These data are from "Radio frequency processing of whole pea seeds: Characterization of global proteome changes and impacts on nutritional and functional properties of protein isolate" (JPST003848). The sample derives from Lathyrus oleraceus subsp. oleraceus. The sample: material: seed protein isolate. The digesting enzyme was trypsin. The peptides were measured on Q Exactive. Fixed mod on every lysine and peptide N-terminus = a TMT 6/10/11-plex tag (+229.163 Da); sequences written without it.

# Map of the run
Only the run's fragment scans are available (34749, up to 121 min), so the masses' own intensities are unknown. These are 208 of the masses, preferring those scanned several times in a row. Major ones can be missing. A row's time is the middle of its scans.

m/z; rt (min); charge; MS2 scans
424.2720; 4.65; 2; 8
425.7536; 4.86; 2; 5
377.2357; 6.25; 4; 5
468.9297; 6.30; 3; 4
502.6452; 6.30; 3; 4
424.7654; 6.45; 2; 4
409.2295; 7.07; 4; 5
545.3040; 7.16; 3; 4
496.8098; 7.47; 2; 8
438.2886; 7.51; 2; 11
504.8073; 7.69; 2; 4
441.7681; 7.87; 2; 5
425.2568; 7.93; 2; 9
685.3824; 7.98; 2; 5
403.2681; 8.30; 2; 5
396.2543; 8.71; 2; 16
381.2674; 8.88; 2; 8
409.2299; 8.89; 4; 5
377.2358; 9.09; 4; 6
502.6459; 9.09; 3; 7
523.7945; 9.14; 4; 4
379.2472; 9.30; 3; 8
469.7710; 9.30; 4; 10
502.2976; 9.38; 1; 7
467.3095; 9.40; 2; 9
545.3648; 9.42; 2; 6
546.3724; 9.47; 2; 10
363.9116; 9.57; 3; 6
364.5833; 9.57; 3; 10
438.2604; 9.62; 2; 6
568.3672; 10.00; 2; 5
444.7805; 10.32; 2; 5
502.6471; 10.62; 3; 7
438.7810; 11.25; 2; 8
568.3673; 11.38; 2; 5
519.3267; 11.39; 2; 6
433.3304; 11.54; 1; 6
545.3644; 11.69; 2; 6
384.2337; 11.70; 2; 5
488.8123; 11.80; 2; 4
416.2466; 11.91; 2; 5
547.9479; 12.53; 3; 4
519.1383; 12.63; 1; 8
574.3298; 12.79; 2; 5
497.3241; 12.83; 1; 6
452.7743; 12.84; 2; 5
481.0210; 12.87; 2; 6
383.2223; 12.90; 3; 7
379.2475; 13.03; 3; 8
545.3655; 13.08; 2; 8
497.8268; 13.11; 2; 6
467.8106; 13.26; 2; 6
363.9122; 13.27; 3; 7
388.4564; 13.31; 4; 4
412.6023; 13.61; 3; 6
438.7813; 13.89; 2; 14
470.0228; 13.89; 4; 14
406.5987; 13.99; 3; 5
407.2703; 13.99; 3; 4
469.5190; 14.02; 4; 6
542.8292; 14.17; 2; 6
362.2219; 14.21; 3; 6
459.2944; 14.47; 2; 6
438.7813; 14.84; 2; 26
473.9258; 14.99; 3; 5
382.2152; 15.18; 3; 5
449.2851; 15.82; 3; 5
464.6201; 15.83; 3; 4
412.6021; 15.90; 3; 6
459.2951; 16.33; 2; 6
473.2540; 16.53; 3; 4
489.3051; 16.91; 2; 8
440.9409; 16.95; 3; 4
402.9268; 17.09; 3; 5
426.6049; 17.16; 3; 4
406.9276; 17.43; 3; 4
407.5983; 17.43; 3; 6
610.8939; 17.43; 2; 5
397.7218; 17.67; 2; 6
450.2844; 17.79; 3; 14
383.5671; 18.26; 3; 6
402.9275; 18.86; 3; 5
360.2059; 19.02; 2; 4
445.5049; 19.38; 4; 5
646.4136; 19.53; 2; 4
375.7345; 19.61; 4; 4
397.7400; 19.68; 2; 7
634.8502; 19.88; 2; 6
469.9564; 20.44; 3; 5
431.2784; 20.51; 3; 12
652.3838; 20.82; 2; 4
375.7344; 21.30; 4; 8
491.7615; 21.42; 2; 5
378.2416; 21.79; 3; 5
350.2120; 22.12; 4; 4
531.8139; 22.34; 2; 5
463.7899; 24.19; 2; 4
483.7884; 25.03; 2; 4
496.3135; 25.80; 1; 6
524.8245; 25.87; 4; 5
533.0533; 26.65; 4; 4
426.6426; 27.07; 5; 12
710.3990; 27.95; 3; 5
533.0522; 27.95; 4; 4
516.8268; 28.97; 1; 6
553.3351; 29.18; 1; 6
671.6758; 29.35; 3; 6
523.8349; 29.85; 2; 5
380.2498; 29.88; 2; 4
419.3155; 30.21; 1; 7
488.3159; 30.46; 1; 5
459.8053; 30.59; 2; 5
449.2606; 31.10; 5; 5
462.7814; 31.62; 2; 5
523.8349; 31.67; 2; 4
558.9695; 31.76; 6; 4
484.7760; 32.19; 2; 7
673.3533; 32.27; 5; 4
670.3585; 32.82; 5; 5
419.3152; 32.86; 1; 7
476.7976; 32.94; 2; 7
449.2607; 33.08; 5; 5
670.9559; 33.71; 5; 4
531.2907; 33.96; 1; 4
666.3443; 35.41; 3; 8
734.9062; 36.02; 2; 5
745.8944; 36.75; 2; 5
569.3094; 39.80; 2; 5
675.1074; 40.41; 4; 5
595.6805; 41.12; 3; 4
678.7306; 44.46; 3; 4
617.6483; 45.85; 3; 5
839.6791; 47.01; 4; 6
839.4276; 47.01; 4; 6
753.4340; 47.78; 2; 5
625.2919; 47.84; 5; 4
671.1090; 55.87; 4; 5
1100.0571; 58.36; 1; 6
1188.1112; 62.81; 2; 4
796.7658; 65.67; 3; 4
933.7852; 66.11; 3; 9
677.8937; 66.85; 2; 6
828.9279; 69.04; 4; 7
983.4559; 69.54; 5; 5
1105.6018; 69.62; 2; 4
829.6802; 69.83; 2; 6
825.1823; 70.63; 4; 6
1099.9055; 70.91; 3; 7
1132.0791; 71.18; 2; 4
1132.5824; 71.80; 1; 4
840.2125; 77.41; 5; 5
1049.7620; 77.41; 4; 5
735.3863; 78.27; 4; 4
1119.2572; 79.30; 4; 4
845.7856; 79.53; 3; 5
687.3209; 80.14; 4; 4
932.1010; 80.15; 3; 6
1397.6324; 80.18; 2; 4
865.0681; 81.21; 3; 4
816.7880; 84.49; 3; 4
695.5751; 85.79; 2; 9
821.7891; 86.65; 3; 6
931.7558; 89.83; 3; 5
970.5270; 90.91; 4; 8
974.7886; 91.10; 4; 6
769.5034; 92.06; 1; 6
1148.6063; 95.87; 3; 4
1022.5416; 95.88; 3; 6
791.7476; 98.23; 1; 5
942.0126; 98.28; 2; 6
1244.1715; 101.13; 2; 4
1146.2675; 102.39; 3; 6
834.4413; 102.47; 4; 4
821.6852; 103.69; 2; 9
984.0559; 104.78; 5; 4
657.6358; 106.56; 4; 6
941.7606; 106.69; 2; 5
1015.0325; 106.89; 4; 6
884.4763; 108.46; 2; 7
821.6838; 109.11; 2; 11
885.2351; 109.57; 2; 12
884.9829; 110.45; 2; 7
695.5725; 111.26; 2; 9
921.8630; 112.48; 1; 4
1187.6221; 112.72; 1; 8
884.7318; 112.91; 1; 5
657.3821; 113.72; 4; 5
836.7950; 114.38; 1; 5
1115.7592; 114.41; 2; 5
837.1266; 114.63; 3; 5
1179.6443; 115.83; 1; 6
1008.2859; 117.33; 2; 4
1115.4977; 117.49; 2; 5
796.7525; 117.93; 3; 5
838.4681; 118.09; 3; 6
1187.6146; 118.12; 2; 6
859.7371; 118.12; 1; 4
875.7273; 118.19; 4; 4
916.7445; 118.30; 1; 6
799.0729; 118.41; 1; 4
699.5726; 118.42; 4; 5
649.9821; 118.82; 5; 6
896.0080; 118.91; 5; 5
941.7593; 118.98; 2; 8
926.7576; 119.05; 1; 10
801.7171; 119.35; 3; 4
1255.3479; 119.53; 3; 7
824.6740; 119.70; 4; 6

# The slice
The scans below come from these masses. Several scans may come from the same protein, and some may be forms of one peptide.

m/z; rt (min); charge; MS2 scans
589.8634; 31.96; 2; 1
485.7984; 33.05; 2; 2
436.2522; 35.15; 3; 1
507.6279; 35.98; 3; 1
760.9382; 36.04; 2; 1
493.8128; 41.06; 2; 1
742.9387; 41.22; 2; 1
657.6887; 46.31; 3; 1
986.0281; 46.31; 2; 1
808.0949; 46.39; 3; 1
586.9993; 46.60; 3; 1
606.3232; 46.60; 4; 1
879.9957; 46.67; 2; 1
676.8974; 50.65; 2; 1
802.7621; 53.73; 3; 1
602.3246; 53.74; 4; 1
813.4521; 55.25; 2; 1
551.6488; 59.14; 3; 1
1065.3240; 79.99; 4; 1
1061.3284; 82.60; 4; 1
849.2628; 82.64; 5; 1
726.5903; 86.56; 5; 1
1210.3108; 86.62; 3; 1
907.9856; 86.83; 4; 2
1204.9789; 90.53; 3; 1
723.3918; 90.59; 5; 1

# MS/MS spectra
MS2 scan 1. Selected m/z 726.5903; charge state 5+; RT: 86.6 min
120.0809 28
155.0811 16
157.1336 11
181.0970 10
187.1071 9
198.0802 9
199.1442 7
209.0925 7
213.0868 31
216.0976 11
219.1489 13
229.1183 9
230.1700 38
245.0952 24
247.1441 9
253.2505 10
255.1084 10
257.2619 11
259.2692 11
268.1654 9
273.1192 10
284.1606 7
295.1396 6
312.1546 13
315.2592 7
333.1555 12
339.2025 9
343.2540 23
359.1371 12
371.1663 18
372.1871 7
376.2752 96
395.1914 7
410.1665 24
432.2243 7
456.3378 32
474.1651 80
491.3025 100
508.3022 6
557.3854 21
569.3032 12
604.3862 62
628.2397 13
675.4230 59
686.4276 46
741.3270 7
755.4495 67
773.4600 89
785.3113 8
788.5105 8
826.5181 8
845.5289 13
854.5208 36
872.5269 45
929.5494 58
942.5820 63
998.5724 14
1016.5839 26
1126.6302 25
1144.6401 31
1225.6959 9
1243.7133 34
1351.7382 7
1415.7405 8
Candidates, best first:
  LITESVGSQVVGQFVEPDVPM[+15.9949]NDPGLALDK	99%
From: SMP domain-containing protein (KIW84_061670, A0A9D4W6B4)
Fragment assignments: 376.2752 y1; 491.3025 y2; 604.3862 y3; 675.4230 y4; 788.5105 y5; 845.5289 y6; 942.5820 y7; 1415.7405 y11; 343.2540 b1; 456.3378 b2; 557.3854 b3; 686.4276 b4; 773.4600 b5; 872.5269 b6; 929.5494 b7; 1016.5839 b8; 1144.6401 b9; 1243.7133 b10; 1351.7382 y11-CH4SO; 755.4495 b5-H2O; 854.5208 b6-H2O; 998.5724 b8-H2O; 1126.6302 b9-H2O; 1225.6959 b10-H2O; 315.2592 a1; 155.0811 internal PG; 187.1071 internal SV; 199.1442 internal VV; 213.0868 internal PD; 216.0976 internal SQ; 219.1489 internal FV-CO; 229.1183 internal VE; 245.0952 internal PM[+15.9949]; 247.1441 internal FV; 255.1084 internal GSQ-H2O; 268.1654 internal PGL; 273.1192 internal GSQ; 312.1546 internal PDV; 333.1555 internal GQF; 339.2025 internal PGLA; 359.1371 internal PM[+15.9949]N; 372.1871 internal VGSQ; 432.2243 internal VGQF; 474.1651 internal PM[+15.9949]ND; 628.2397 internal PM[+15.9949]NDPG; 120.0809 F immonium; 230.1700 whole tag

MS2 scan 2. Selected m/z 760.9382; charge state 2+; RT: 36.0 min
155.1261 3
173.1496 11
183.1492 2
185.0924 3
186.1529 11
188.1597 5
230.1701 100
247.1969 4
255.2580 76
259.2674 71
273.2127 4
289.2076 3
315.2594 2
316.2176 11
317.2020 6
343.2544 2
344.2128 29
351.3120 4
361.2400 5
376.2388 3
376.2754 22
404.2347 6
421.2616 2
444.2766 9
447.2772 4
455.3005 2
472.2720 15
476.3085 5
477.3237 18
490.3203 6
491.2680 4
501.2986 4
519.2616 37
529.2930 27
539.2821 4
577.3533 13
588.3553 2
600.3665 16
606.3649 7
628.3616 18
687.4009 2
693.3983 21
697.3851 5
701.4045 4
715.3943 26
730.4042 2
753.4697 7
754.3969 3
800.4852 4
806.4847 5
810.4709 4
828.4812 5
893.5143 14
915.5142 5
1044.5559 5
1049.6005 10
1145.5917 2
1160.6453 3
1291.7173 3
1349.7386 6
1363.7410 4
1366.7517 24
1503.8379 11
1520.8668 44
Candidates, best first:
  NQGVSISETK	99%
From: SMP domain-containing protein (KIW84_061670, A0A9D4W6B4)
Fragment assignments: 376.2754 y1; 477.3237 y2; 606.3649 y3; 693.3983 y4; 806.4847 y5; 893.5143 y6; 1049.6005 y8; 344.2128 b1; 472.2720 b2; 529.2930 b3; 628.3616 b4; 715.3943 b5; 828.4812 b6; 915.5142 b7; 1044.5559 b8; 1145.5917 b9; 588.3553 y3-H2O; 1160.6453 y9-NH3; 697.3851 b5-H2O; 810.4709 b6-H2O; 316.2176 a1; 444.2766 a2; 501.2986 a3; 600.3665 a4; 687.4009 a5; 800.4852 a6; 1520.8668 precursor; 230.1701 whole tag

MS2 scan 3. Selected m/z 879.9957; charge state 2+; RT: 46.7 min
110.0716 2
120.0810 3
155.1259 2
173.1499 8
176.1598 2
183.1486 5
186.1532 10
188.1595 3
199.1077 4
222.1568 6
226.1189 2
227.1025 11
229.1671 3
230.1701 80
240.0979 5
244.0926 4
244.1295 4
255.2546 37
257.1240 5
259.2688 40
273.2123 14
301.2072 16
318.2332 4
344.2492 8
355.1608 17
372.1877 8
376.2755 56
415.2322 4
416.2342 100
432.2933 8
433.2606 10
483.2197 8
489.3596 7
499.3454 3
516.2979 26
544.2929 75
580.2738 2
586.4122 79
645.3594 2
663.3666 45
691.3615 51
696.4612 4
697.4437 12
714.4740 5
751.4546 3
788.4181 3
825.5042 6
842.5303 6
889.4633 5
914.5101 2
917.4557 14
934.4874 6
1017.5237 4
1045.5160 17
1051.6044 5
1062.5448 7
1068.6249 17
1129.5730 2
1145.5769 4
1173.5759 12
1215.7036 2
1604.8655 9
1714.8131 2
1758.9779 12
Candidates, best first:
  ADQFPEQQPIK	99%
From: SMP domain-containing protein (KIW84_061670, A0A9D4W6B4)
Fragment assignments: 376.2755 y1; 489.3596 y2; 586.4122 y3; 714.4740 y4; 842.5303 y5; 1068.6249 y7; 1215.7036 y8; 301.2072 b1; 416.2342 b2; 544.2929 b3; 691.3615 b4; 788.4181 b5; 917.4557 b6; 1045.5160 b7; 1173.5759 b8; 696.4612 y4-H2O; 697.4437 y4-NH3; 825.5042 y5-NH3; 1051.6044 y7-NH3; 273.2123 a1; 516.2979 a3; 663.3666 a4; 889.4633 a6; 1017.5237 a7; 1145.5769 a8; 1758.9779 precursor; 199.1077 internal PE-CO; 226.1189 internal QP; 227.1025 internal PE; 244.0926 internal DQ; 257.1240 internal QQ; 355.1608 internal PEQ; 483.2197 internal PEQQ; 580.2738 internal PEQQP; 120.0810 F immonium; 230.1701 whole tag

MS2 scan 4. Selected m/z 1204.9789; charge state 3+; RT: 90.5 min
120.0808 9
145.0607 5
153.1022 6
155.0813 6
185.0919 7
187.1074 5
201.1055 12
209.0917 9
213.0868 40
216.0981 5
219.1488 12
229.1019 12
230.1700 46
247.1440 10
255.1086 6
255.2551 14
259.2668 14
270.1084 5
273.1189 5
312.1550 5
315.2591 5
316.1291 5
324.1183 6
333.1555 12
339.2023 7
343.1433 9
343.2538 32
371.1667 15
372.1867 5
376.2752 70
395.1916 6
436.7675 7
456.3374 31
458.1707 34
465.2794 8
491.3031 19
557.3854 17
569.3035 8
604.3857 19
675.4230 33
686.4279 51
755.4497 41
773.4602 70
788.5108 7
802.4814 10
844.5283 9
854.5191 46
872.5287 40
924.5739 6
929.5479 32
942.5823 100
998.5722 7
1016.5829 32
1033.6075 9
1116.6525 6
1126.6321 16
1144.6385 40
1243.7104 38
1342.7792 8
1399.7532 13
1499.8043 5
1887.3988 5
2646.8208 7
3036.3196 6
Relative to scan 1, this peptide measures about 16.00 Da lighter. Recurring here: scan 1's b9, b10, y1, y2, y3, y4, y5 and y7. Shifted by that mass: that scan's y11 to 1399.7532.
Candidates, best first:
  LITESVGSQVVGQFVEPDVPMNDPGLALDK	99%
From: SMP domain-containing protein (KIW84_061670, A0A9D4W6B4)
Fragment assignments: 376.2752 y1; 491.3031 y2; 604.3857 y3; 675.4230 y4; 788.5108 y5; 942.5823 y7; 1399.7532 y11; 343.2538 b1; 456.3374 b2; 557.3854 b3; 686.4279 b4; 773.4602 b5; 872.5287 b6; 929.5479 b7; 1016.5829 b8; 1144.6385 b9; 1243.7104 b10; 1342.7792 b11; 924.5739 y7-H2O; 755.4497 b5-H2O; 854.5191 b6-H2O; 998.5722 b8-H2O; 1126.6321 b9-H2O; 315.2591 a1; 844.5283 a6; 1116.6525 a9; 145.0607 internal GS; 155.0813 internal PG; 185.0919 internal PD-CO; 187.1074 internal SV; 201.1055 internal PM-CO; 213.0868 internal PD; 216.0981 internal SQ; 219.1488 internal FV-CO; 229.1019 internal PM; 247.1440 internal FV; 255.1086 internal GSQ-H2O; 270.1084 internal DPG; 273.1189 internal GSQ; 312.1550 internal PDV; 333.1555 internal GQF; 339.2023 internal PGLA; 343.1433 internal PMN; 372.1867 internal VGSQ; 458.1707 internal PMND; 120.0808 F immonium; 230.1700 whole tag

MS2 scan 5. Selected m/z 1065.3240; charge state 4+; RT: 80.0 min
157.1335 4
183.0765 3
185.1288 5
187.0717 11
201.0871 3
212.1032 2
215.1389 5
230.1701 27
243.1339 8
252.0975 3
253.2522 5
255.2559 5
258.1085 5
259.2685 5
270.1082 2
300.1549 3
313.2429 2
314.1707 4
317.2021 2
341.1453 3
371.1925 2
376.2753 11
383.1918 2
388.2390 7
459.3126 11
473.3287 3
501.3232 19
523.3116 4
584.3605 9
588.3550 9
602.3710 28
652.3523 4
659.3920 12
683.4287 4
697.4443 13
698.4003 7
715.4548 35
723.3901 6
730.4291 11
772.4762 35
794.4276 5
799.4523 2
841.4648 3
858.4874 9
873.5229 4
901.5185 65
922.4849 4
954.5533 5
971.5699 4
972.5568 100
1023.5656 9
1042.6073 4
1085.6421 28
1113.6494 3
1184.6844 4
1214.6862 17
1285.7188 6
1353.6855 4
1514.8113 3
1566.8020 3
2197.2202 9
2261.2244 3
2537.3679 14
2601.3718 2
Candidates, best first:
  SAITIGEALEASALTPAGDKPLDQSDAAAIQAAEM[+15.9949]K	99%
From: SMP domain-containing protein (KIW84_061670, A0A9D4W6B4)
Fragment assignments: 376.2753 y1; 523.3116 y2; 652.3523 y3; 723.3901 y4; 794.4276 y5; 922.4849 y6; 2261.2244 y17; 2601.3718 y21; 317.2021 b1; 388.2390 b2; 501.3232 b3; 602.3710 b4; 715.4548 b5; 772.4762 b6; 901.5185 b7; 972.5568 b8; 1085.6421 b9; 1214.6862 b10; 1285.7188 b11; 459.3126 y2-CH4SO; 588.3550 y3-CH4SO; 659.3920 y4-CH4SO; 730.4291 y5-CH4SO; 858.4874 y6-CH4SO; 971.5699 y7-CH4SO; 1042.6073 y8-CH4SO; 1113.6494 y9-CH4SO; 1184.6844 y10-CH4SO; 2197.2202 y17-CH4SO; 2537.3679 y21-CH4SO; 584.3605 b4-H2O; 697.4443 b5-H2O; 954.5533 b8-H2O; 473.3287 a3; 873.5229 a7; 157.1335 internal AI-CO; 183.0765 internal EA-H2O; 185.1288 internal AI; 187.0717 internal GE; 201.0871 internal EA; 215.1389 internal IT; 243.1339 internal LE; 258.1085 internal GEA; 300.1549 internal IGE; 314.1707 internal EAL; 341.1453 internal PAGD; 371.1925 internal IGEA; 683.4287 internal DKPL; 698.4003 internal PAGDK; 230.1701 whole tag

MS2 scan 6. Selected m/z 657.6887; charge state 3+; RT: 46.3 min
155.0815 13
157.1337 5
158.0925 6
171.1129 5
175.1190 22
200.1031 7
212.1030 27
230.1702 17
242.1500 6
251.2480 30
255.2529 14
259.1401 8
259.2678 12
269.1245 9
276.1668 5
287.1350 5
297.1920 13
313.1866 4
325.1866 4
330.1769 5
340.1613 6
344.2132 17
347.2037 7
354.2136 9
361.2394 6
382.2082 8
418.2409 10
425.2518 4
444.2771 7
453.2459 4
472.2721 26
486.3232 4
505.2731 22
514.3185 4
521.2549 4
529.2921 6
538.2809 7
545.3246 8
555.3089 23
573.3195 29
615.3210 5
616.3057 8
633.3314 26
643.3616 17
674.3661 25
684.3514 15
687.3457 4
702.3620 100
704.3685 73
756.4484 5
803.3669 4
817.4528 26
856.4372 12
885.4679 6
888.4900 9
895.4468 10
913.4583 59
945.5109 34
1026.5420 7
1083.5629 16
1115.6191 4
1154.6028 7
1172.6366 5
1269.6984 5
Candidates, best first:
  NQTEPGGLGAIAQSAATR	99%
From: SMP domain-containing protein (KIW84_061670, A0A9D4W6B4)
Fragment assignments: 175.1190 y1; 276.1668 y2; 347.2037 y3; 418.2409 y4; 505.2731 y5; 633.3314 y6; 704.3685 y7; 817.4528 y8; 888.4900 y9; 945.5109 y10; 1115.6191 y12; 1172.6366 y13; 1269.6984 y14; 344.2132 b1; 472.2721 b2; 573.3195 b3; 702.3620 b4; 856.4372 b6; 913.4583 b7; 1026.5420 b8; 1083.5629 b9; 1154.6028 b10; 158.0925 y1-NH3; 259.1401 y2-NH3; 330.1769 y3-NH3; 615.3210 y6-H2O; 616.3057 y6-NH3; 687.3457 y7-NH3; 555.3089 b3-H2O; 684.3514 b4-H2O; 895.4468 b7-H2O; 444.2771 a2; 545.3246 a3; 674.3661 a4; 885.4679 a7; 155.0815 internal PG; 171.1129 internal GL; 200.1031 internal AQ; 212.1030 internal PGG; 242.1500 internal LGA; 269.1245 internal AQS-H2O; 287.1350 internal AQS; 313.1866 internal IAQ; 325.1866 internal PGGL; 382.2082 internal PGGLG; 453.2459 internal PGGLGA; 230.1702 whole tag

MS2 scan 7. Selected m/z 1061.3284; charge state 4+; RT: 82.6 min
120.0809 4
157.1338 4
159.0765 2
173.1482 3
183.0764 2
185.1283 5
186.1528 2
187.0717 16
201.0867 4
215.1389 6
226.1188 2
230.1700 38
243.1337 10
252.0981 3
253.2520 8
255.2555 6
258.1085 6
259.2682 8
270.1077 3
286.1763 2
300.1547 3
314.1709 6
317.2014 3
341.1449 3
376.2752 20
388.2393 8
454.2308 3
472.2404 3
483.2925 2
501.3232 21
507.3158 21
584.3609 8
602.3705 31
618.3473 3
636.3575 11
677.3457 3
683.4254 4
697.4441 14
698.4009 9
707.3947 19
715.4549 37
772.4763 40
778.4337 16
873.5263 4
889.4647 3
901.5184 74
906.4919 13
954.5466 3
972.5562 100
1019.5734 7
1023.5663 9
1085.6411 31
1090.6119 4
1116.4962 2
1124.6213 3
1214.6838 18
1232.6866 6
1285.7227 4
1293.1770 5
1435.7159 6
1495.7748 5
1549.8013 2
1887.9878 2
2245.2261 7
Relative to scan 5, the neutral mass is about 15.98 Da lighter. The peaks in common include scan 5's b5, b6, b7, b8, b9, b10, b11 and y1. Moved by the same mass: scan 5's y3 to 636.3575, y4 to 707.3947, y5 to 778.4337, y6 to 906.4919, y17 to 2245.2261.
Candidates, best first:
  SAITIGEALEASALTPAGDKPLDQSDAAAIQAAEMK	99%
From: SMP domain-containing protein (KIW84_061670, A0A9D4W6B4)
Fragment assignments: 376.2752 y1; 507.3158 y2; 636.3575 y3; 707.3947 y4; 778.4337 y5; 906.4919 y6; 1019.5734 y7; 1090.6119 y8; 1232.6866 y10; 2245.2261 y17; 1293.1770 y21++; 317.2014 b1; 388.2393 b2; 501.3232 b3; 602.3705 b4; 715.4549 b5; 772.4763 b6; 901.5184 b7; 972.5562 b8; 1085.6411 b9; 1214.6838 b10; 1285.7227 b11; 618.3473 y3-H2O; 889.4647 y6-NH3; 584.3609 b4-H2O; 697.4441 b5-H2O; 954.5466 b8-H2O; 873.5263 a7; 157.1338 internal AI-CO; 159.0765 internal AS; 183.0764 internal EA-H2O; 185.1283 internal AI; 187.0717 internal GE; 201.0867 internal EA; 215.1389 internal IT; 226.1188 internal PAG; 243.1337 internal LE; 258.1085 internal GEA; 286.1763 internal AIT; 300.1547 internal IGE; 314.1709 internal EAL; 341.1449 internal PAGD; 454.2308 internal PLDQ; 683.4254 internal DKPL; 698.4009 internal PAGDK; 230.1700 whole tag

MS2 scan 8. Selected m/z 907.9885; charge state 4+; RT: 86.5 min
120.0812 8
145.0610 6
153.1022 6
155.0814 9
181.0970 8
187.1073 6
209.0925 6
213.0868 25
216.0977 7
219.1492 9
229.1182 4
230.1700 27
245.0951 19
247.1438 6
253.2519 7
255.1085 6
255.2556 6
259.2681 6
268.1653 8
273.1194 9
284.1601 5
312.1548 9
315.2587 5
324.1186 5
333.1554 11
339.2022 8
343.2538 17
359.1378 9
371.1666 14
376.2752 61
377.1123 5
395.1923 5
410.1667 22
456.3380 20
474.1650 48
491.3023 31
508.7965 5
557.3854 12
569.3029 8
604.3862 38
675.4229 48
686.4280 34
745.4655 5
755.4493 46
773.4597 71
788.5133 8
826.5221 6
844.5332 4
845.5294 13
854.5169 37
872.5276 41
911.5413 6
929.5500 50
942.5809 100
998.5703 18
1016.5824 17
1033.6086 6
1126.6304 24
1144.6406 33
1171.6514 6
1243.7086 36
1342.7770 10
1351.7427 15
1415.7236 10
The same neutral mass as scan 1, in a different charge state and at about the same time. The peaks in common include scan 1's b10, y1, y2, y3, y4, y5, y6 and y7.
Candidates, best first:
  LITESVGSQVVGQFVEPDVPM[+15.9949]NDPGLALDK	99%
From: SMP domain-containing protein (KIW84_061670, A0A9D4W6B4)
Fragment assignments: 376.2752 y1; 491.3023 y2; 604.3862 y3; 675.4229 y4; 788.5133 y5; 845.5294 y6; 942.5809 y7; 1171.6514 y9; 343.2538 b1; 456.3380 b2; 557.3854 b3; 686.4280 b4; 773.4597 b5; 872.5276 b6; 929.5500 b7; 1016.5824 b8; 1144.6406 b9; 1243.7086 b10; 1342.7770 b11; 1351.7427 y11-CH4SO; 755.4493 b5-H2O; 854.5169 b6-H2O; 911.5413 b7-H2O; 998.5703 b8-H2O; 1126.6304 b9-H2O; 315.2587 a1; 745.4655 a5; 844.5332 a6; 145.0610 internal GS; 155.0814 internal PG; 187.1073 internal SV; 213.0868 internal PD; 216.0977 internal SQ; 219.1492 internal FV-CO; 229.1182 internal VE; 245.0951 internal PM[+15.9949]; 247.1438 internal FV; 255.1085 internal GSQ-H2O; 268.1653 internal PGL; 273.1194 internal GSQ; 312.1548 internal PDV; 333.1554 internal GQF; 339.2022 internal PGLA; 359.1378 internal PM[+15.9949]N; 377.1123 internal M[+15.9949]ND; 474.1650 internal PM[+15.9949]ND; 120.0812 F immonium; 230.1700 whole tag

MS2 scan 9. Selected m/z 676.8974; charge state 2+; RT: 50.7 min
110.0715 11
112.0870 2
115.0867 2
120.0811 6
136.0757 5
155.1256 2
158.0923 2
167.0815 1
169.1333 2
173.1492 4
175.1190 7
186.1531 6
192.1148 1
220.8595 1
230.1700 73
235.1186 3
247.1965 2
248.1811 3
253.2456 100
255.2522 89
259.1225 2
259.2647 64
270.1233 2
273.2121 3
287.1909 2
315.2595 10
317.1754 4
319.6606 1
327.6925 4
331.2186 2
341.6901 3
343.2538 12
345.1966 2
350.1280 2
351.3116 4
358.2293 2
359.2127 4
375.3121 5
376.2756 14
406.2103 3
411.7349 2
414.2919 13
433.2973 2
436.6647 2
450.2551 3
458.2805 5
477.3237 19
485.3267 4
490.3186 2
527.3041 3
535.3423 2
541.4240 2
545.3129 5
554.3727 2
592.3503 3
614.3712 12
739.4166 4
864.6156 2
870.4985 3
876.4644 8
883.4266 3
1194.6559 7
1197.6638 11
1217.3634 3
Candidates, best first:
  LAAEFDTK	99%
From: Thioredoxin domain-containing protein (KIW84_032323, A0A9D5B1I4)
Fragment assignments: 376.2756 y1; 477.3237 y2; 592.3503 y3; 739.4166 y4; 343.2538 b1; 414.2919 b2; 485.3267 b3; 614.3712 b4; 876.4644 b6; 315.2595 a1; 120.0811 F immonium; 230.1700 whole tag

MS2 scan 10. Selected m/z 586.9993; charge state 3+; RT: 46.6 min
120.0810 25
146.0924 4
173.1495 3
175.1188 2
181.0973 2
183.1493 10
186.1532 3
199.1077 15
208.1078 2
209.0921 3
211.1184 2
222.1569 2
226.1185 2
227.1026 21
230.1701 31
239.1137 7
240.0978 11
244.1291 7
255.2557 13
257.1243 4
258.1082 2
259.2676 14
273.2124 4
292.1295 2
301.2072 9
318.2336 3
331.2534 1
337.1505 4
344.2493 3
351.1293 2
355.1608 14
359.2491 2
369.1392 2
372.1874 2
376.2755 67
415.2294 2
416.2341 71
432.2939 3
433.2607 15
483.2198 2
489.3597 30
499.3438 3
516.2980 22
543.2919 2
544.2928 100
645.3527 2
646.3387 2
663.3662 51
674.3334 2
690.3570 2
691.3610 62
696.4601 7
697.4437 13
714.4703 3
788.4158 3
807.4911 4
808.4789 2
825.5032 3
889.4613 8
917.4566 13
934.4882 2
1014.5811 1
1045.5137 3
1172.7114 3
The same neutral mass as scan 3, at another charge and at about the same time. The peaks in common include that scan's b3, b4, b5, b6, b7, y1, y2 and y4.
Candidates, best first:
  ADQFPEQQPIK	99%
From: SMP domain-containing protein (KIW84_061670, A0A9D4W6B4)
Fragment assignments: 376.2755 y1; 489.3597 y2; 714.4703 y4; 301.2072 b1; 416.2341 b2; 544.2928 b3; 691.3610 b4; 788.4158 b5; 917.4566 b6; 1045.5137 b7; 359.2491 y1-NH3; 696.4601 y4-H2O; 697.4437 y4-NH3; 825.5032 y5-NH3; 674.3334 b4-NH3; 273.2124 a1; 516.2980 a3; 663.3662 a4; 889.4613 a6; 199.1077 internal PE-CO; 209.0921 internal PE-H2O; 226.1185 internal QP; 227.1026 internal PE; 240.0978 internal EQ-H2O; 257.1243 internal QQ; 258.1082 internal EQ; 337.1505 internal PEQ-H2O; 355.1608 internal PEQ; 483.2198 internal PEQQ; 120.0810 F immonium; 230.1701 whole tag

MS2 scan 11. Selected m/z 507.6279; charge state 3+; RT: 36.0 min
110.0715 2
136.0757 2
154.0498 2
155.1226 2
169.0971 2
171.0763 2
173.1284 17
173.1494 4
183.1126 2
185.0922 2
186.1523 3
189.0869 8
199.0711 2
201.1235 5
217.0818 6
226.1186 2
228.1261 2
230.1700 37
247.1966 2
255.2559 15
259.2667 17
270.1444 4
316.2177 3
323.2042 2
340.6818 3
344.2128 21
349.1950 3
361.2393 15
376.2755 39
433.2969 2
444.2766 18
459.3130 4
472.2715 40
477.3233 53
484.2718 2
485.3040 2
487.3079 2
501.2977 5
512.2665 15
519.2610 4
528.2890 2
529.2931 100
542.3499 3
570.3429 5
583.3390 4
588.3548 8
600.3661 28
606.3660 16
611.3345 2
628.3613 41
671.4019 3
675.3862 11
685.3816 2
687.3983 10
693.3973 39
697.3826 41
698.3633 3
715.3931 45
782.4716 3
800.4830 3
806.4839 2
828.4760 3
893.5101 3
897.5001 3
Same neutral mass as scan 2, at another charge and at about the same time. Shared peaks include that scan's b5, b6, y1, y2, y3, y4, y5 and y6.
Candidates, best first:
  NQGVSISETK	99%
From: SMP domain-containing protein (KIW84_061670, A0A9D4W6B4)
Fragment assignments: 376.2755 y1; 477.3233 y2; 606.3660 y3; 693.3973 y4; 806.4839 y5; 893.5101 y6; 344.2128 b1; 472.2715 b2; 529.2931 b3; 628.3613 b4; 715.3931 b5; 828.4760 b6; 459.3130 y2-H2O; 588.3548 y3-H2O; 675.3862 y4-H2O; 512.2665 b3-NH3; 611.3345 b4-NH3; 697.3826 b5-H2O; 698.3633 b5-NH3; 897.5001 b7-H2O; 316.2177 a1; 444.2766 a2; 501.2977 a3; 600.3661 a4; 687.3983 a5; 800.4830 a6; 173.1284 internal SI-CO; 183.1126 internal SI-H2O; 189.0869 internal SE-CO; 199.0711 internal SE-H2O; 201.1235 internal SI; 217.0818 internal SE; 230.1700 whole tag

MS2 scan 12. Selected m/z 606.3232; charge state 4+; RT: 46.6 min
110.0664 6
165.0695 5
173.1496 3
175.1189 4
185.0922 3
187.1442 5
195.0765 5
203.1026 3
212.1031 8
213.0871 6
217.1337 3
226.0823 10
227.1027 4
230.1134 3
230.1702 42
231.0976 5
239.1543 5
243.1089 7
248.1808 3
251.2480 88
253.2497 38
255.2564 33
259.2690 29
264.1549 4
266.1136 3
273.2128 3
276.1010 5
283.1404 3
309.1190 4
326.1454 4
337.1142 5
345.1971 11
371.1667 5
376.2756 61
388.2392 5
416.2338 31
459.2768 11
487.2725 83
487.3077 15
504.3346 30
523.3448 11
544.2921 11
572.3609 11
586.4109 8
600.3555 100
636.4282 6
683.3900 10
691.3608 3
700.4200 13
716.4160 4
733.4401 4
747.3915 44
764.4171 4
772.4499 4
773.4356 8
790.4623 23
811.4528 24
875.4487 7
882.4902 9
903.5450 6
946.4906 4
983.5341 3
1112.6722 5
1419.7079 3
Candidates, best first:
  DAALM[+15.9949]QATENQTLGQTQK	99%
From: SMP domain-containing protein (KIW84_061670, A0A9D4W6B4)
Fragment assignments: 376.2756 y1; 504.3346 y2; 733.4401 y4; 790.4623 y5; 903.5450 y6; 345.1971 b1; 416.2338 b2; 487.2725 b3; 600.3555 b4; 747.3915 b5; 875.4487 b6; 946.4906 b7; 487.3077 y2-NH3; 716.4160 y4-NH3; 772.4499 y5-H2O; 773.4356 y5-NH3; 683.3900 b5-CH4SO; 811.4528 b6-CH4SO; 882.4902 b7-CH4SO; 983.5341 b8-CH4SO; 388.2392 a2; 459.2768 a3; 572.3609 a4; 203.1026 internal TE-CO; 212.1031 internal QT-H2O; 213.0871 internal TE-H2O; 230.1134 internal QT; 231.0976 internal TE; 243.1089 internal NQ; 276.1010 internal M[+15.9949]Q; 230.1702 whole tag

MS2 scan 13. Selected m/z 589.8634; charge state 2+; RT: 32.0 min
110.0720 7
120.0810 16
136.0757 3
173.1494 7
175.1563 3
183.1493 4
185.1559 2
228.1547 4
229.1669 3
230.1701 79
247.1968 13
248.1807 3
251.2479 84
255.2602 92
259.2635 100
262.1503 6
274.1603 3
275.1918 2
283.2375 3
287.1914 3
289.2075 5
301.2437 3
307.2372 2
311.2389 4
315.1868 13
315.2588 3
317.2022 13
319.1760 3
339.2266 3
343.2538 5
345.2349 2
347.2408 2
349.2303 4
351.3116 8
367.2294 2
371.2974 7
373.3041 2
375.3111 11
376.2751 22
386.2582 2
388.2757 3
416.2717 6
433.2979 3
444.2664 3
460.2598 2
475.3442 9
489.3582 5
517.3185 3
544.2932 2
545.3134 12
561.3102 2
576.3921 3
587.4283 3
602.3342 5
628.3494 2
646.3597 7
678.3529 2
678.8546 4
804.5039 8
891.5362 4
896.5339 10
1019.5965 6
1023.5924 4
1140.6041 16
Candidates, best first:
  SVETGVK selected as M+1	85%
From: Uncharacterized protein (KIW84_052856, A0A9D4WPS5)
Fragment assignments: 376.2751 y1; 475.3442 y2; 317.2022 b1; 416.2717 b2; 545.3134 b3; 646.3597 b4; 628.3494 b4-H2O; 289.2075 a1; 388.2757 a2; 517.3185 a3; 230.1701 whole tag

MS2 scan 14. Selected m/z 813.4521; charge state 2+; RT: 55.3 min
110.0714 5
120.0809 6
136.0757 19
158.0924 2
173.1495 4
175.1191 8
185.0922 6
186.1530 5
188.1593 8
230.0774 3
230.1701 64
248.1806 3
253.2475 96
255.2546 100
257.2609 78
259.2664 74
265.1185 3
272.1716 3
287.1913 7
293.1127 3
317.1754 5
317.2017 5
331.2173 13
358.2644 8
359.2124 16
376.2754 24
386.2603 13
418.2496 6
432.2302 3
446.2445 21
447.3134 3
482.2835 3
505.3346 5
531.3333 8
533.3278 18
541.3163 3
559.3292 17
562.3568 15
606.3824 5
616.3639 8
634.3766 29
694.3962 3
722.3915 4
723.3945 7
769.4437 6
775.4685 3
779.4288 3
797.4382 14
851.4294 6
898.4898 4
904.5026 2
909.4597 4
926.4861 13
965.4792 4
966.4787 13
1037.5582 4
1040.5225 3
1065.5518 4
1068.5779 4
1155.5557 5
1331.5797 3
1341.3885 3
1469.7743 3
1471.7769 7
Candidates, best first:
  ESLYEGGVWK	99%
From: E2 ubiquitin-conjugating enzyme (KIW84_041803, A0A9D4XBA9)
Fragment assignments: 376.2754 y1; 562.3568 y2; 775.4685 y5; 904.5026 y6; 359.2124 b1; 446.2445 b2; 559.3292 b3; 722.3915 b4; 851.4294 b5; 965.4792 b7; 358.2644 y1-H2O; 541.3163 b3-H2O; 331.2173 a1; 418.2496 a2; 531.3333 a3; 694.3962 a4; 136.0757 Y immonium; 230.1701 whole tag

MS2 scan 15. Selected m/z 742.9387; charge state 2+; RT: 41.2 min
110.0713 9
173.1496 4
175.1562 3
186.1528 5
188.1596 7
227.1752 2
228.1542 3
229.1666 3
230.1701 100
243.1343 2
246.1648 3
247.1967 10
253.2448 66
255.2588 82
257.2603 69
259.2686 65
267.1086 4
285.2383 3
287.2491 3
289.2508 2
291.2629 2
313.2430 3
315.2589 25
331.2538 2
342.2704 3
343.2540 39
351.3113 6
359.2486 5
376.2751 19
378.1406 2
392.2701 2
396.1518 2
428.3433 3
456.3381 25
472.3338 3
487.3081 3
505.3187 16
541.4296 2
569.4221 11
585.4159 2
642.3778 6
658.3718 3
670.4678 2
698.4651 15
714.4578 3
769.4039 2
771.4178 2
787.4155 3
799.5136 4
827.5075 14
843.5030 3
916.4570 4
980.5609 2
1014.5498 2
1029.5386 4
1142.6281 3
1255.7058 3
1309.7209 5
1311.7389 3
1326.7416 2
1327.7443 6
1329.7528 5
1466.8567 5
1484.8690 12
Candidates, best first: not identified

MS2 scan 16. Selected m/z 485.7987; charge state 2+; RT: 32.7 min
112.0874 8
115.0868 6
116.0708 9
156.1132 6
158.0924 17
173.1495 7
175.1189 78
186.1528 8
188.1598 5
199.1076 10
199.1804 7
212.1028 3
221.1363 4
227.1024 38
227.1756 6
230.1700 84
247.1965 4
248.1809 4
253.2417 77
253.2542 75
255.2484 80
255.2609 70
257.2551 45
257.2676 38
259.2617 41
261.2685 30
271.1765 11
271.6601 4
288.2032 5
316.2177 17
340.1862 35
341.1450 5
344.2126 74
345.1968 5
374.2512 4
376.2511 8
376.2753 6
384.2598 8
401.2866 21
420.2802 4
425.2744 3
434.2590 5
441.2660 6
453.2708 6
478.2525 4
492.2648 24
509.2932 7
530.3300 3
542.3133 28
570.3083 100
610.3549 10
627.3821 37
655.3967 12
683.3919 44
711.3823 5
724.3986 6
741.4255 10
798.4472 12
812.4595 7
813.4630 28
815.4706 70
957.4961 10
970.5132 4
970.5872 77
Candidates, best first:
  DPGALLR	30%
From: peptidylprolyl isomerase (O22636), if the peptide is right
Fragment assignments: 175.1189 y1; 288.2032 y2; 401.2866 y3; 345.1968 b1; 570.3083 b4; 683.3919 b5; 158.0924 y1-NH3; 271.1765 y2-NH3; 384.2598 y3-NH3; 542.3133 a4; 655.3967 a5; 970.5872 precursor; 112.0874 R-NH3 immonium; 230.1700 whole tag

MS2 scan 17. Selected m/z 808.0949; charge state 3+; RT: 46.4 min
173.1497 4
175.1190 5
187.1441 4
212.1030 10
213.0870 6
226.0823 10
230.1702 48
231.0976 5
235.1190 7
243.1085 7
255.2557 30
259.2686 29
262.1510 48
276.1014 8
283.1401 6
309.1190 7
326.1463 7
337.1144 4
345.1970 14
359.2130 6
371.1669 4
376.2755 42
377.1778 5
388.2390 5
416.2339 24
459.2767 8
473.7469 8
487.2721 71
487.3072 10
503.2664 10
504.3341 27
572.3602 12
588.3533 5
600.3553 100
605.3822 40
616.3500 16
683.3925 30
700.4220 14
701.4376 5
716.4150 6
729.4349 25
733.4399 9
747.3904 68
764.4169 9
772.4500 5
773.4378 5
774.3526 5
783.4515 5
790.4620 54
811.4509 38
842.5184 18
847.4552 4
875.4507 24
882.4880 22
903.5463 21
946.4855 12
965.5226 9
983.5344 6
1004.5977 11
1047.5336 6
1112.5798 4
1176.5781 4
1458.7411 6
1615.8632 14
The same neutral mass as scan 12, in a different charge state and at about the same time. The peaks in common include that scan's b5, b6, b7, y1, y2, y4, y5 and y6.
Candidates, best first:
  DAALM[+15.9949]QATENQTLGQTQK	99%
From: SMP domain-containing protein (KIW84_061670, A0A9D4W6B4)
Fragment assignments: 376.2755 y1; 504.3341 y2; 605.3822 y3; 733.4399 y4; 790.4620 y5; 903.5463 y6; 1004.5977 y7; 345.1970 b1; 416.2339 b2; 487.2721 b3; 600.3553 b4; 747.3904 b5; 875.4507 b6; 946.4855 b7; 1047.5336 b8; 1176.5781 b9; 487.3072 y2-NH3; 588.3533 y3-NH3; 716.4150 y4-NH3; 772.4500 y5-H2O; 773.4378 y5-NH3; 683.3925 b5-CH4SO; 811.4509 b6-CH4SO; 882.4880 b7-CH4SO; 983.5344 b8-CH4SO; 1112.5798 b9-CH4SO; 388.2390 a2; 459.2767 a3; 572.3602 a4; 847.4552 a6; 213.0870 internal TE-H2O; 231.0976 internal TE; 243.1085 internal NQ; 276.1014 internal M[+15.9949]Q; 230.1702 whole tag

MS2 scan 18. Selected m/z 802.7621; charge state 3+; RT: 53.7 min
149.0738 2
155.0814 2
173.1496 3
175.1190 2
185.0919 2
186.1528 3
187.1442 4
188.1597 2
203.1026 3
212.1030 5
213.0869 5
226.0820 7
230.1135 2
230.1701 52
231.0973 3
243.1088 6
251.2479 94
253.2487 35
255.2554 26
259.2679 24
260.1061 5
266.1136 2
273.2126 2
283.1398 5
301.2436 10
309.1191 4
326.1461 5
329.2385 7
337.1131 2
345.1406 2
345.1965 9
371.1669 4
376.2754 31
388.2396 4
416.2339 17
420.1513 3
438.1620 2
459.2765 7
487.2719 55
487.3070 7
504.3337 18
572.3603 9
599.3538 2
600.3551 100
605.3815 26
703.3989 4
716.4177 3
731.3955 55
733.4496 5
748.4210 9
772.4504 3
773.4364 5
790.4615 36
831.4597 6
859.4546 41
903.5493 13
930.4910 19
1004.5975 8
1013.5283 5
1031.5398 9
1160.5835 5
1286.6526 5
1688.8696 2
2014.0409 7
Against scan 17, this peptide measures about 16.00 Da lighter. The peaks in common include scan 17's b3, b4, y1, y2, y3, y5, y6 and y7. Moved by the same mass: that scan's b5 to 731.3955, b6 to 859.4546, b7 to 930.4910, b8 to 1031.5398, b9 to 1160.5835.
Candidates, best first:
  DAALMQATENQTLGQTQK	99%
From: SMP domain-containing protein (KIW84_061670, A0A9D4W6B4)
Fragment assignments: 376.2754 y1; 504.3337 y2; 605.3815 y3; 790.4615 y5; 903.5493 y6; 1004.5975 y7; 345.1965 b1; 416.2339 b2; 487.2719 b3; 600.3551 b4; 731.3955 b5; 859.4546 b6; 930.4910 b7; 1031.5398 b8; 1160.5835 b9; 487.3070 y2-NH3; 716.4177 y4-NH3; 772.4504 y5-H2O; 773.4364 y5-NH3; 1013.5283 b8-H2O; 388.2396 a2; 459.2765 a3; 572.3603 a4; 703.3989 a5; 831.4597 a6; 203.1026 internal TE-CO; 212.1030 internal QT-H2O; 213.0869 internal TE-H2O; 230.1135 internal QT; 231.0973 internal TE; 243.1088 internal NQ; 260.1061 internal MQ; 345.1406 internal TEN; 230.1701 whole tag

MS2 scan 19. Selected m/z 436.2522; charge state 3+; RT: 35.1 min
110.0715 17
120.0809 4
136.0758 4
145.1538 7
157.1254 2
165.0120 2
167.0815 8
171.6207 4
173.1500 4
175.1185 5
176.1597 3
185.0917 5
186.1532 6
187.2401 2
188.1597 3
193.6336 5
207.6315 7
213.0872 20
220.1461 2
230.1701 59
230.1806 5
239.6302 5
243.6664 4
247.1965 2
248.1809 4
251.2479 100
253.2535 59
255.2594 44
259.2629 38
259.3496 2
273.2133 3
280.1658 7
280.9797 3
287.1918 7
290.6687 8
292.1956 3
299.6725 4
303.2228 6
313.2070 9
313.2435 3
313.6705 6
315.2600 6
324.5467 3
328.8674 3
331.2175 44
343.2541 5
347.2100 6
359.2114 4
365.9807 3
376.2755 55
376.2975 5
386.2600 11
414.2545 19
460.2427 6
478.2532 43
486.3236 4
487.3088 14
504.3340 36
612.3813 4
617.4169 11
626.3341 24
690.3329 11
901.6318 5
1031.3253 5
Candidates, best first:
  TM[+15.9949]PDLQK	99%
From: SMP domain-containing protein (KIW84_061670, A0A9D4W6B4)
Fragment assignments: 376.2755 y1; 504.3340 y2; 617.4169 y3; 331.2175 b1; 478.2532 b2; 690.3329 b4; 486.3236 y2-H2O; 487.3088 y2-NH3; 414.2545 b2-CH4SO; 460.2427 b2-H2O; 626.3341 b4-CH4SO; 303.2228 a1; 230.1701 whole tag

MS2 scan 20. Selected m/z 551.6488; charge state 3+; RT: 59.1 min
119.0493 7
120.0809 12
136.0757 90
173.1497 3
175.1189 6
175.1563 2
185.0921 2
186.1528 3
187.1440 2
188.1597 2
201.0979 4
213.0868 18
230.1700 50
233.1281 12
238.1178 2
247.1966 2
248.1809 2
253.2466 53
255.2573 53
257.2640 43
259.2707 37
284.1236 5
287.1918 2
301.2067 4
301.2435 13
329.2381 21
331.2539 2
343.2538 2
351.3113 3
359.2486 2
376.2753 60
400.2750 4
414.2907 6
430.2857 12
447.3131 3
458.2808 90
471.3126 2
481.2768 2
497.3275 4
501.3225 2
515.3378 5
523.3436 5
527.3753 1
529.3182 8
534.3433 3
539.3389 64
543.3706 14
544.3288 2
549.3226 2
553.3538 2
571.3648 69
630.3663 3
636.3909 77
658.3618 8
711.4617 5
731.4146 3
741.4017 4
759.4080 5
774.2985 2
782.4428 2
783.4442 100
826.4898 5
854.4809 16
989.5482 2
Candidates, best first:
  VELPDAYPYK	99%
From: E2 ubiquitin-conjugating enzyme (KIW84_041803, A0A9D4XBA9)
Fragment assignments: 376.2753 y1; 539.3389 y2; 636.3909 y3; 329.2381 b1; 458.2808 b2; 571.3648 b3; 783.4442 b5; 854.4809 b6; 359.2486 y1-NH3; 553.3538 b3-H2O; 301.2435 a1; 430.2857 a2; 543.3706 a3; 826.4898 a6; 185.0921 internal PD-CO; 213.0868 internal PD; 284.1236 internal PDA; 136.0757 Y immonium; 230.1700 whole tag

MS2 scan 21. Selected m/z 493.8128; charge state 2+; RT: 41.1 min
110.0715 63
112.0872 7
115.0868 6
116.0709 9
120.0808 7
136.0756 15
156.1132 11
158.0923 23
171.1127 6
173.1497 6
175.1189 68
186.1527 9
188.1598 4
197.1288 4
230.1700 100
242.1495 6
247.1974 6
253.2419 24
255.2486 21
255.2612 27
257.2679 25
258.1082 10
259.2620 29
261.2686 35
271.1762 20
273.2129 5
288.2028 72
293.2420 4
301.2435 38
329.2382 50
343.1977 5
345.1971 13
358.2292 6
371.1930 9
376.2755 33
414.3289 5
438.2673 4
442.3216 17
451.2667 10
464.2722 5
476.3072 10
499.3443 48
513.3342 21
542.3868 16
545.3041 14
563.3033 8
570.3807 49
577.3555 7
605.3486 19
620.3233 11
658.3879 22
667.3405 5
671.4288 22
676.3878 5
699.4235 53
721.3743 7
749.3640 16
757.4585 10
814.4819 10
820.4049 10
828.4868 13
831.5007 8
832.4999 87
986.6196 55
Candidates, best first:
  VIGAELR	99%
From: SMP domain-containing protein (KIW84_061670, A0A9D4W6B4)
Fragment assignments: 175.1189 y1; 288.2028 y2; 545.3041 y5; 658.3879 y6; 329.2382 b1; 442.3216 b2; 499.3443 b3; 570.3807 b4; 699.4235 b5; 158.0923 y1-NH3; 271.1762 y2-NH3; 301.2435 a1; 414.3289 a2; 542.3868 a4; 671.4288 a5; 986.6196 precursor; 242.1495 internal IGA; 258.1082 internal GAE; 371.1930 internal IGAE; 112.0872 R-NH3 immonium; 230.1700 whole tag

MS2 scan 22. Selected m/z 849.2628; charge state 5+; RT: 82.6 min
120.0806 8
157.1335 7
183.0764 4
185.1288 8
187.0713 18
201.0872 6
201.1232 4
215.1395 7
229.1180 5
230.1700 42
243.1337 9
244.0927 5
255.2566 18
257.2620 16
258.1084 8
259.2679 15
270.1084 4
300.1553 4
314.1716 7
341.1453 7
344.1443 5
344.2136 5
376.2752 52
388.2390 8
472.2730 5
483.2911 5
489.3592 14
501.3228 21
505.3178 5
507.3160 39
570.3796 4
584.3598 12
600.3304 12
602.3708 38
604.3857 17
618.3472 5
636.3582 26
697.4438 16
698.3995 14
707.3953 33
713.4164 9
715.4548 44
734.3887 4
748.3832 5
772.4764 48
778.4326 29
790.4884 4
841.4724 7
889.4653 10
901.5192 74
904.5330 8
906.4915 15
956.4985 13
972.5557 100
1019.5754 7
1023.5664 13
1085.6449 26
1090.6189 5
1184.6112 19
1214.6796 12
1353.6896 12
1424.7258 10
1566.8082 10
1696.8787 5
Same neutral mass as scan 7, in a different charge state and at about the same time. Shared peaks include scan 7's y1, y2, y3, y4, y5, y6, y7 and y8.
Candidates, best first:
  SAITIGEALEASALTPAGDKPLDQSDAAAIQAAEMK	90%
From: SMP domain-containing protein (KIW84_061670, A0A9D4W6B4)
Fragment assignments: 376.2752 y1; 507.3160 y2; 636.3582 y3; 707.3953 y4; 778.4326 y5; 906.4915 y6; 1019.5754 y7; 1090.6189 y8; 388.2390 b2; 501.3228 b3; 602.3708 b4; 715.4548 b5; 772.4764 b6; 901.5192 b7; 972.5557 b8; 1085.6449 b9; 1214.6796 b10; 618.3472 y3-H2O; 889.4653 y6-NH3; 584.3598 b4-H2O; 697.4438 b5-H2O; 157.1335 internal AI-CO; 183.0764 internal EA-H2O; 185.1288 internal AI; 187.0713 internal GE; 201.0872 internal EA; 201.1232 internal LD-CO; 215.1395 internal IT; 229.1180 internal LD; 243.1337 internal LE; 244.0927 internal DQ; 258.1084 internal GEA; 300.1553 internal IGE; 314.1716 internal EAL; 341.1453 internal PAGD; 698.3995 internal PAGDK; 230.1700 whole tag

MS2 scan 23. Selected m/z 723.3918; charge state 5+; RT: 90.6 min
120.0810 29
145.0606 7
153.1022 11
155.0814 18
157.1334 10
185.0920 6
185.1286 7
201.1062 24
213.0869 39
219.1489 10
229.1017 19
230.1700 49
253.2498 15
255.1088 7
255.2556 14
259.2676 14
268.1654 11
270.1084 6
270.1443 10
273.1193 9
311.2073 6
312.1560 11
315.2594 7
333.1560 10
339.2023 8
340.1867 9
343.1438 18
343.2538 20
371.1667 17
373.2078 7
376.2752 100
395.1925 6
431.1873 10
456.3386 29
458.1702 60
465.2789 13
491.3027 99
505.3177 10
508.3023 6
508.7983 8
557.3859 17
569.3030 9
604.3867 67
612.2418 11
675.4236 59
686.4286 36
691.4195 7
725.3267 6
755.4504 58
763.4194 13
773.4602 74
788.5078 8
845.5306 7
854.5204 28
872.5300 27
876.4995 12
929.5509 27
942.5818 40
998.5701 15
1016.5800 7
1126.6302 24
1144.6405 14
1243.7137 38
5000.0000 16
Same neutral mass as scan 4, in a different charge state and at about the same time. The peaks in common include scan 4's b9, b10, y1, y2, y3, y4, y5 and y7.
Candidates, best first:
  LITESVGSQVVGQFVEPDVPMNDPGLALDK	99%
From: SMP domain-containing protein (KIW84_061670, A0A9D4W6B4)
Fragment assignments: 376.2752 y1; 491.3027 y2; 604.3867 y3; 675.4236 y4; 788.5078 y5; 845.5306 y6; 942.5818 y7; 343.2538 b1; 456.3386 b2; 557.3859 b3; 686.4286 b4; 773.4602 b5; 872.5300 b6; 929.5509 b7; 1016.5800 b8; 1144.6405 b9; 1243.7137 b10; 755.4504 b5-H2O; 854.5204 b6-H2O; 998.5701 b8-H2O; 1126.6302 b9-H2O; 315.2594 a1; 145.0606 internal GS; 155.0814 internal PG; 157.1334 internal LA-CO; 185.0920 internal PD-CO; 185.1286 internal LA; 201.1062 internal PM-CO; 213.0869 internal PD; 229.1017 internal PM; 255.1088 internal GSQ-H2O; 268.1654 internal PGL; 270.1084 internal DPG; 273.1193 internal GSQ; 312.1560 internal PDV; 333.1560 internal GQF; 339.2023 internal PGLA; 343.1438 internal PMN; 458.1702 internal PMND; 612.2418 internal PMNDPG; 120.0810 F immonium; 230.1700 whole tag

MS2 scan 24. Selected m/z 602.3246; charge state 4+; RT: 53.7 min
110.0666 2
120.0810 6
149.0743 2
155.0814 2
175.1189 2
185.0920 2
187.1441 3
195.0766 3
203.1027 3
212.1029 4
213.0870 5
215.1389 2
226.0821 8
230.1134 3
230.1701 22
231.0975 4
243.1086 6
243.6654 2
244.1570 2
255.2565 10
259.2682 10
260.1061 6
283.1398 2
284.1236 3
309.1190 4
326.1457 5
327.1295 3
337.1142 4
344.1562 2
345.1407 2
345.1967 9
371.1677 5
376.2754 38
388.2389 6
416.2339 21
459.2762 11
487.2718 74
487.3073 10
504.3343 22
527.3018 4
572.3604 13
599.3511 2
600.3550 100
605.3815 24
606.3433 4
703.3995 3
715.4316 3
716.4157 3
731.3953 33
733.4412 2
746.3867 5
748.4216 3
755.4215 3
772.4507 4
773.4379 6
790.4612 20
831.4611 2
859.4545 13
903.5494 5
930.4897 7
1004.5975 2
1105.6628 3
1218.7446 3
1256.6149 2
The same neutral mass as scan 18, at another charge and at about the same time. Recurring here: scan 18's b6, b7, y1, y2, y3, y5, y6 and y7.
Candidates, best first:
  DAALMQATENQTLGQTQK	99%
From: SMP domain-containing protein (KIW84_061670, A0A9D4W6B4)
Fragment assignments: 376.2754 y1; 504.3343 y2; 605.3815 y3; 733.4412 y4; 790.4612 y5; 903.5494 y6; 1004.5975 y7; 345.1967 b1; 416.2339 b2; 487.2718 b3; 600.3550 b4; 731.3953 b5; 859.4545 b6; 930.4897 b7; 487.3073 y2-NH3; 244.1570 y2-NH3++; 715.4316 y4-H2O; 716.4157 y4-NH3; 772.4507 y5-H2O; 773.4379 y5-NH3; 1256.6149 b10-H2O; 388.2389 a2; 459.2762 a3; 572.3604 a4; 703.3995 a5; 831.4611 a6; 187.1441 internal TL-CO; 203.1027 internal TE-CO; 212.1029 internal QT-H2O; 213.0870 internal TE-H2O; 215.1389 internal TL; 230.1134 internal QT; 231.0975 internal TE; 243.1086 internal NQ; 260.1061 internal MQ; 326.1457 internal NQT-H2O; 327.1295 internal TEN-H2O; 344.1562 internal NQT; 345.1407 internal TEN; 230.1701 whole tag

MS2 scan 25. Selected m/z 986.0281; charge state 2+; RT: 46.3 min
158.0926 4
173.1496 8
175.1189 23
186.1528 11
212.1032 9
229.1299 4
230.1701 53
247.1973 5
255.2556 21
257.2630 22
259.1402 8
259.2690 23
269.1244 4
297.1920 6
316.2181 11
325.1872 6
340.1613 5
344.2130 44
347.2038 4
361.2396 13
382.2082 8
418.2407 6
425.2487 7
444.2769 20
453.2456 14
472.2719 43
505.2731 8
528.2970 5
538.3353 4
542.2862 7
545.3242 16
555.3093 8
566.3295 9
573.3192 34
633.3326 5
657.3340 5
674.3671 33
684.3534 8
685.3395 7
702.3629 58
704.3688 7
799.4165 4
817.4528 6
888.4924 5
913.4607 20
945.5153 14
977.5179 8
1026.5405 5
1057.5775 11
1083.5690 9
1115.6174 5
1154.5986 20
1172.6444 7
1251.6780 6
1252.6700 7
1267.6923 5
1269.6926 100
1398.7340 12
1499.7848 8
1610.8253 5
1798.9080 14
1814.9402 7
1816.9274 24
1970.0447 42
Same neutral mass as scan 6, in a different charge state and at about the same time. Shared peaks include scan 6's y6, y7, y8, y9, y10, y12, y13 and y14.
Candidates, best first:
  NQTEPGGLGAIAQSAATR	99%
From: SMP domain-containing protein (KIW84_061670, A0A9D4W6B4)
Fragment assignments: 175.1189 y1; 347.2038 y3; 418.2407 y4; 505.2731 y5; 633.3326 y6; 704.3688 y7; 817.4528 y8; 888.4924 y9; 945.5153 y10; 1115.6174 y12; 1172.6444 y13; 1269.6926 y14; 1398.7340 y15; 1499.7848 y16; 344.2130 b1; 472.2719 b2; 573.3192 b3; 702.3629 b4; 799.4165 b5; 913.4607 b7; 1026.5405 b8; 1083.5690 b9; 1154.5986 b10; 1267.6923 b11; 158.0926 y1-NH3; 259.1402 y2-NH3; 1251.6780 y14-H2O; 1252.6700 y14-NH3; 1610.8253 y17-NH3; 555.3093 b3-H2O; 684.3534 b4-H2O; 685.3395 b4-NH3; 316.2181 a1; 444.2769 a2; 545.3242 a3; 674.3671 a4; 977.5179 precursor-NH3++; 212.1032 internal PGG; 325.1872 internal PGGL; 382.2082 internal PGGLG; 453.2456 internal PGGLGA; 230.1701 whole tag

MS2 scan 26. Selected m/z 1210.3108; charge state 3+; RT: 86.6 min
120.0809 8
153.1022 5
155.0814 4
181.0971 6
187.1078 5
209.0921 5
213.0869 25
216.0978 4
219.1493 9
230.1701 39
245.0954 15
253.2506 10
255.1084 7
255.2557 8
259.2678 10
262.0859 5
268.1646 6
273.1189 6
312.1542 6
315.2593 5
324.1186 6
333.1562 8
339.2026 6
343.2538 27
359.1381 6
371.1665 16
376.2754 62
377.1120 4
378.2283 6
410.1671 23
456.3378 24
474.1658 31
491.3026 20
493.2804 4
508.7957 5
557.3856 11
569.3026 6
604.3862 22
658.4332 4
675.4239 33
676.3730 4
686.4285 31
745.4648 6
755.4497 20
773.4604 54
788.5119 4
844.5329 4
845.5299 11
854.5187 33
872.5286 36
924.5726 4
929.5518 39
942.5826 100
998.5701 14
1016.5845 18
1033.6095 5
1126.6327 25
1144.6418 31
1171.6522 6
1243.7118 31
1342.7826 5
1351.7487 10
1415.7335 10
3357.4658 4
Same neutral mass as scan 1, at another charge and at about the same time. The peaks in common include that scan's y1, y2, y3, y4, y5, y6, y7 and y11.
Candidates, best first:
  LITESVGSQVVGQFVEPDVPM[+15.9949]NDPGLALDK	99%
From: SMP domain-containing protein (KIW84_061670, A0A9D4W6B4)
Fragment assignments: 376.2754 y1; 491.3026 y2; 604.3862 y3; 675.4239 y4; 788.5119 y5; 845.5299 y6; 942.5826 y7; 1171.6522 y9; 1415.7335 y11; 343.2538 b1; 456.3378 b2; 557.3856 b3; 686.4285 b4; 773.4604 b5; 872.5286 b6; 929.5518 b7; 1016.5845 b8; 1144.6418 b9; 1243.7118 b10; 1342.7826 b11; 924.5726 y7-H2O; 1351.7487 y11-CH4SO; 755.4497 b5-H2O; 854.5187 b6-H2O; 998.5701 b8-H2O; 1126.6327 b9-H2O; 315.2593 a1; 658.4332 a4; 745.4648 a5; 844.5329 a6; 155.0814 internal PG; 187.1078 internal SV; 213.0869 internal PD; 216.0978 internal SQ; 245.0954 internal PM[+15.9949]; 255.1084 internal GSQ-H2O; 262.0859 internal M[+15.9949]N; 268.1646 internal PGL; 273.1189 internal GSQ; 312.1542 internal PDV; 333.1562 internal GQF; 339.2026 internal PGLA; 359.1381 internal PM[+15.9949]N; 377.1120 internal M[+15.9949]ND; 474.1658 internal PM[+15.9949]ND; 120.0809 F immonium; 230.1701 whole tag

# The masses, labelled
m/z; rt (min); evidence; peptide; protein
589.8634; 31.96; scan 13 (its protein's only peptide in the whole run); SVETGVK selected as M+1; Uncharacterized protein (A0A9D4WPS5) (rests on one peptide)
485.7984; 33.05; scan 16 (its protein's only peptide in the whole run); DPGALLR (only a guess); peptidylprolyl isomerase (O22636), if the peptide is right (rests on one peptide)
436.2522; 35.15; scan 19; TM[+15.9949]PDLQK; SMP domain-containing protein (A0A9D4W6B4)
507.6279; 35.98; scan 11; NQGVSISETK; SMP domain-containing protein (A0A9D4W6B4)
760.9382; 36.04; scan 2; NQGVSISETK; SMP domain-containing protein (A0A9D4W6B4)
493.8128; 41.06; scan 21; VIGAELR; SMP domain-containing protein (A0A9D4W6B4)
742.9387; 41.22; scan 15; unknown; -
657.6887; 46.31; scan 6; NQTEPGGLGAIAQSAATR; SMP domain-containing protein (A0A9D4W6B4)
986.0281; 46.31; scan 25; NQTEPGGLGAIAQSAATR; SMP domain-containing protein (A0A9D4W6B4)
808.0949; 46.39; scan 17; DAALM[+15.9949]QATENQTLGQTQK; SMP domain-containing protein (A0A9D4W6B4)
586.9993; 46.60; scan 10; ADQFPEQQPIK; SMP domain-containing protein (A0A9D4W6B4)
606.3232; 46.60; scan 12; DAALM[+15.9949]QATENQTLGQTQK; SMP domain-containing protein (A0A9D4W6B4)
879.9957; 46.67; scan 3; ADQFPEQQPIK; SMP domain-containing protein (A0A9D4W6B4)
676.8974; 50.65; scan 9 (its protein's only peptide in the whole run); LAAEFDTK; Thioredoxin domain-containing protein (A0A9D5B1I4) (rests on one peptide)
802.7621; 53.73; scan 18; DAALMQATENQTLGQTQK; SMP domain-containing protein (A0A9D4W6B4)
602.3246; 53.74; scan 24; DAALMQATENQTLGQTQK; SMP domain-containing protein (A0A9D4W6B4)
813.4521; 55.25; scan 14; ESLYEGGVWK; E2 ubiquitin-conjugating enzyme (A0A9D4XBA9)
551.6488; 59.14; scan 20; VELPDAYPYK; E2 ubiquitin-conjugating enzyme (A0A9D4XBA9)
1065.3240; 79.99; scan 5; SAITIGEALEASALTPAGDKPLDQSDAAAIQAAEM[+15.9949]K; SMP domain-containing protein (A0A9D4W6B4)
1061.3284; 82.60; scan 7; SAITIGEALEASALTPAGDKPLDQSDAAAIQAAEMK; SMP domain-containing protein (A0A9D4W6B4)
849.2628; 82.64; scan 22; SAITIGEALEASALTPAGDKPLDQSDAAAIQAAEMK; SMP domain-containing protein (A0A9D4W6B4)
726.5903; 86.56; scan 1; LITESVGSQVVGQFVEPDVPM[+15.9949]NDPGLALDK; SMP domain-containing protein (A0A9D4W6B4)
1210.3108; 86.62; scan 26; LITESVGSQVVGQFVEPDVPM[+15.9949]NDPGLALDK; SMP domain-containing protein (A0A9D4W6B4)
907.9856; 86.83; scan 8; LITESVGSQVVGQFVEPDVPM[+15.9949]NDPGLALDK; SMP domain-containing protein (A0A9D4W6B4)
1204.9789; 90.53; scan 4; LITESVGSQVVGQFVEPDVPMNDPGLALDK; SMP domain-containing protein (A0A9D4W6B4)
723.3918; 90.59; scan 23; LITESVGSQVVGQFVEPDVPMNDPGLALDK; SMP domain-containing protein (A0A9D4W6B4)

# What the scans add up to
- Scans 1, 2, 3, 4, 5, 6, 7, 8, 10, 11, 12, 17, 18, 19, 21, 22, 23, 24, 25 and 26: 8 peptides of SMP domain-containing protein (KIW84_061670, A0A9D4W6B4). These scans cover residues 11-21, 41-58, 89-98, 104-169, 174-191, 195-201 and 229-235 of its 265 residues.
- Scans 14 and 20: 2 peptides of E2 ubiquitin-conjugating enzyme (KIW84_041803, A0A9D4XBA9). These scans cover residues 155-164 and 167-176 of its 300 residues.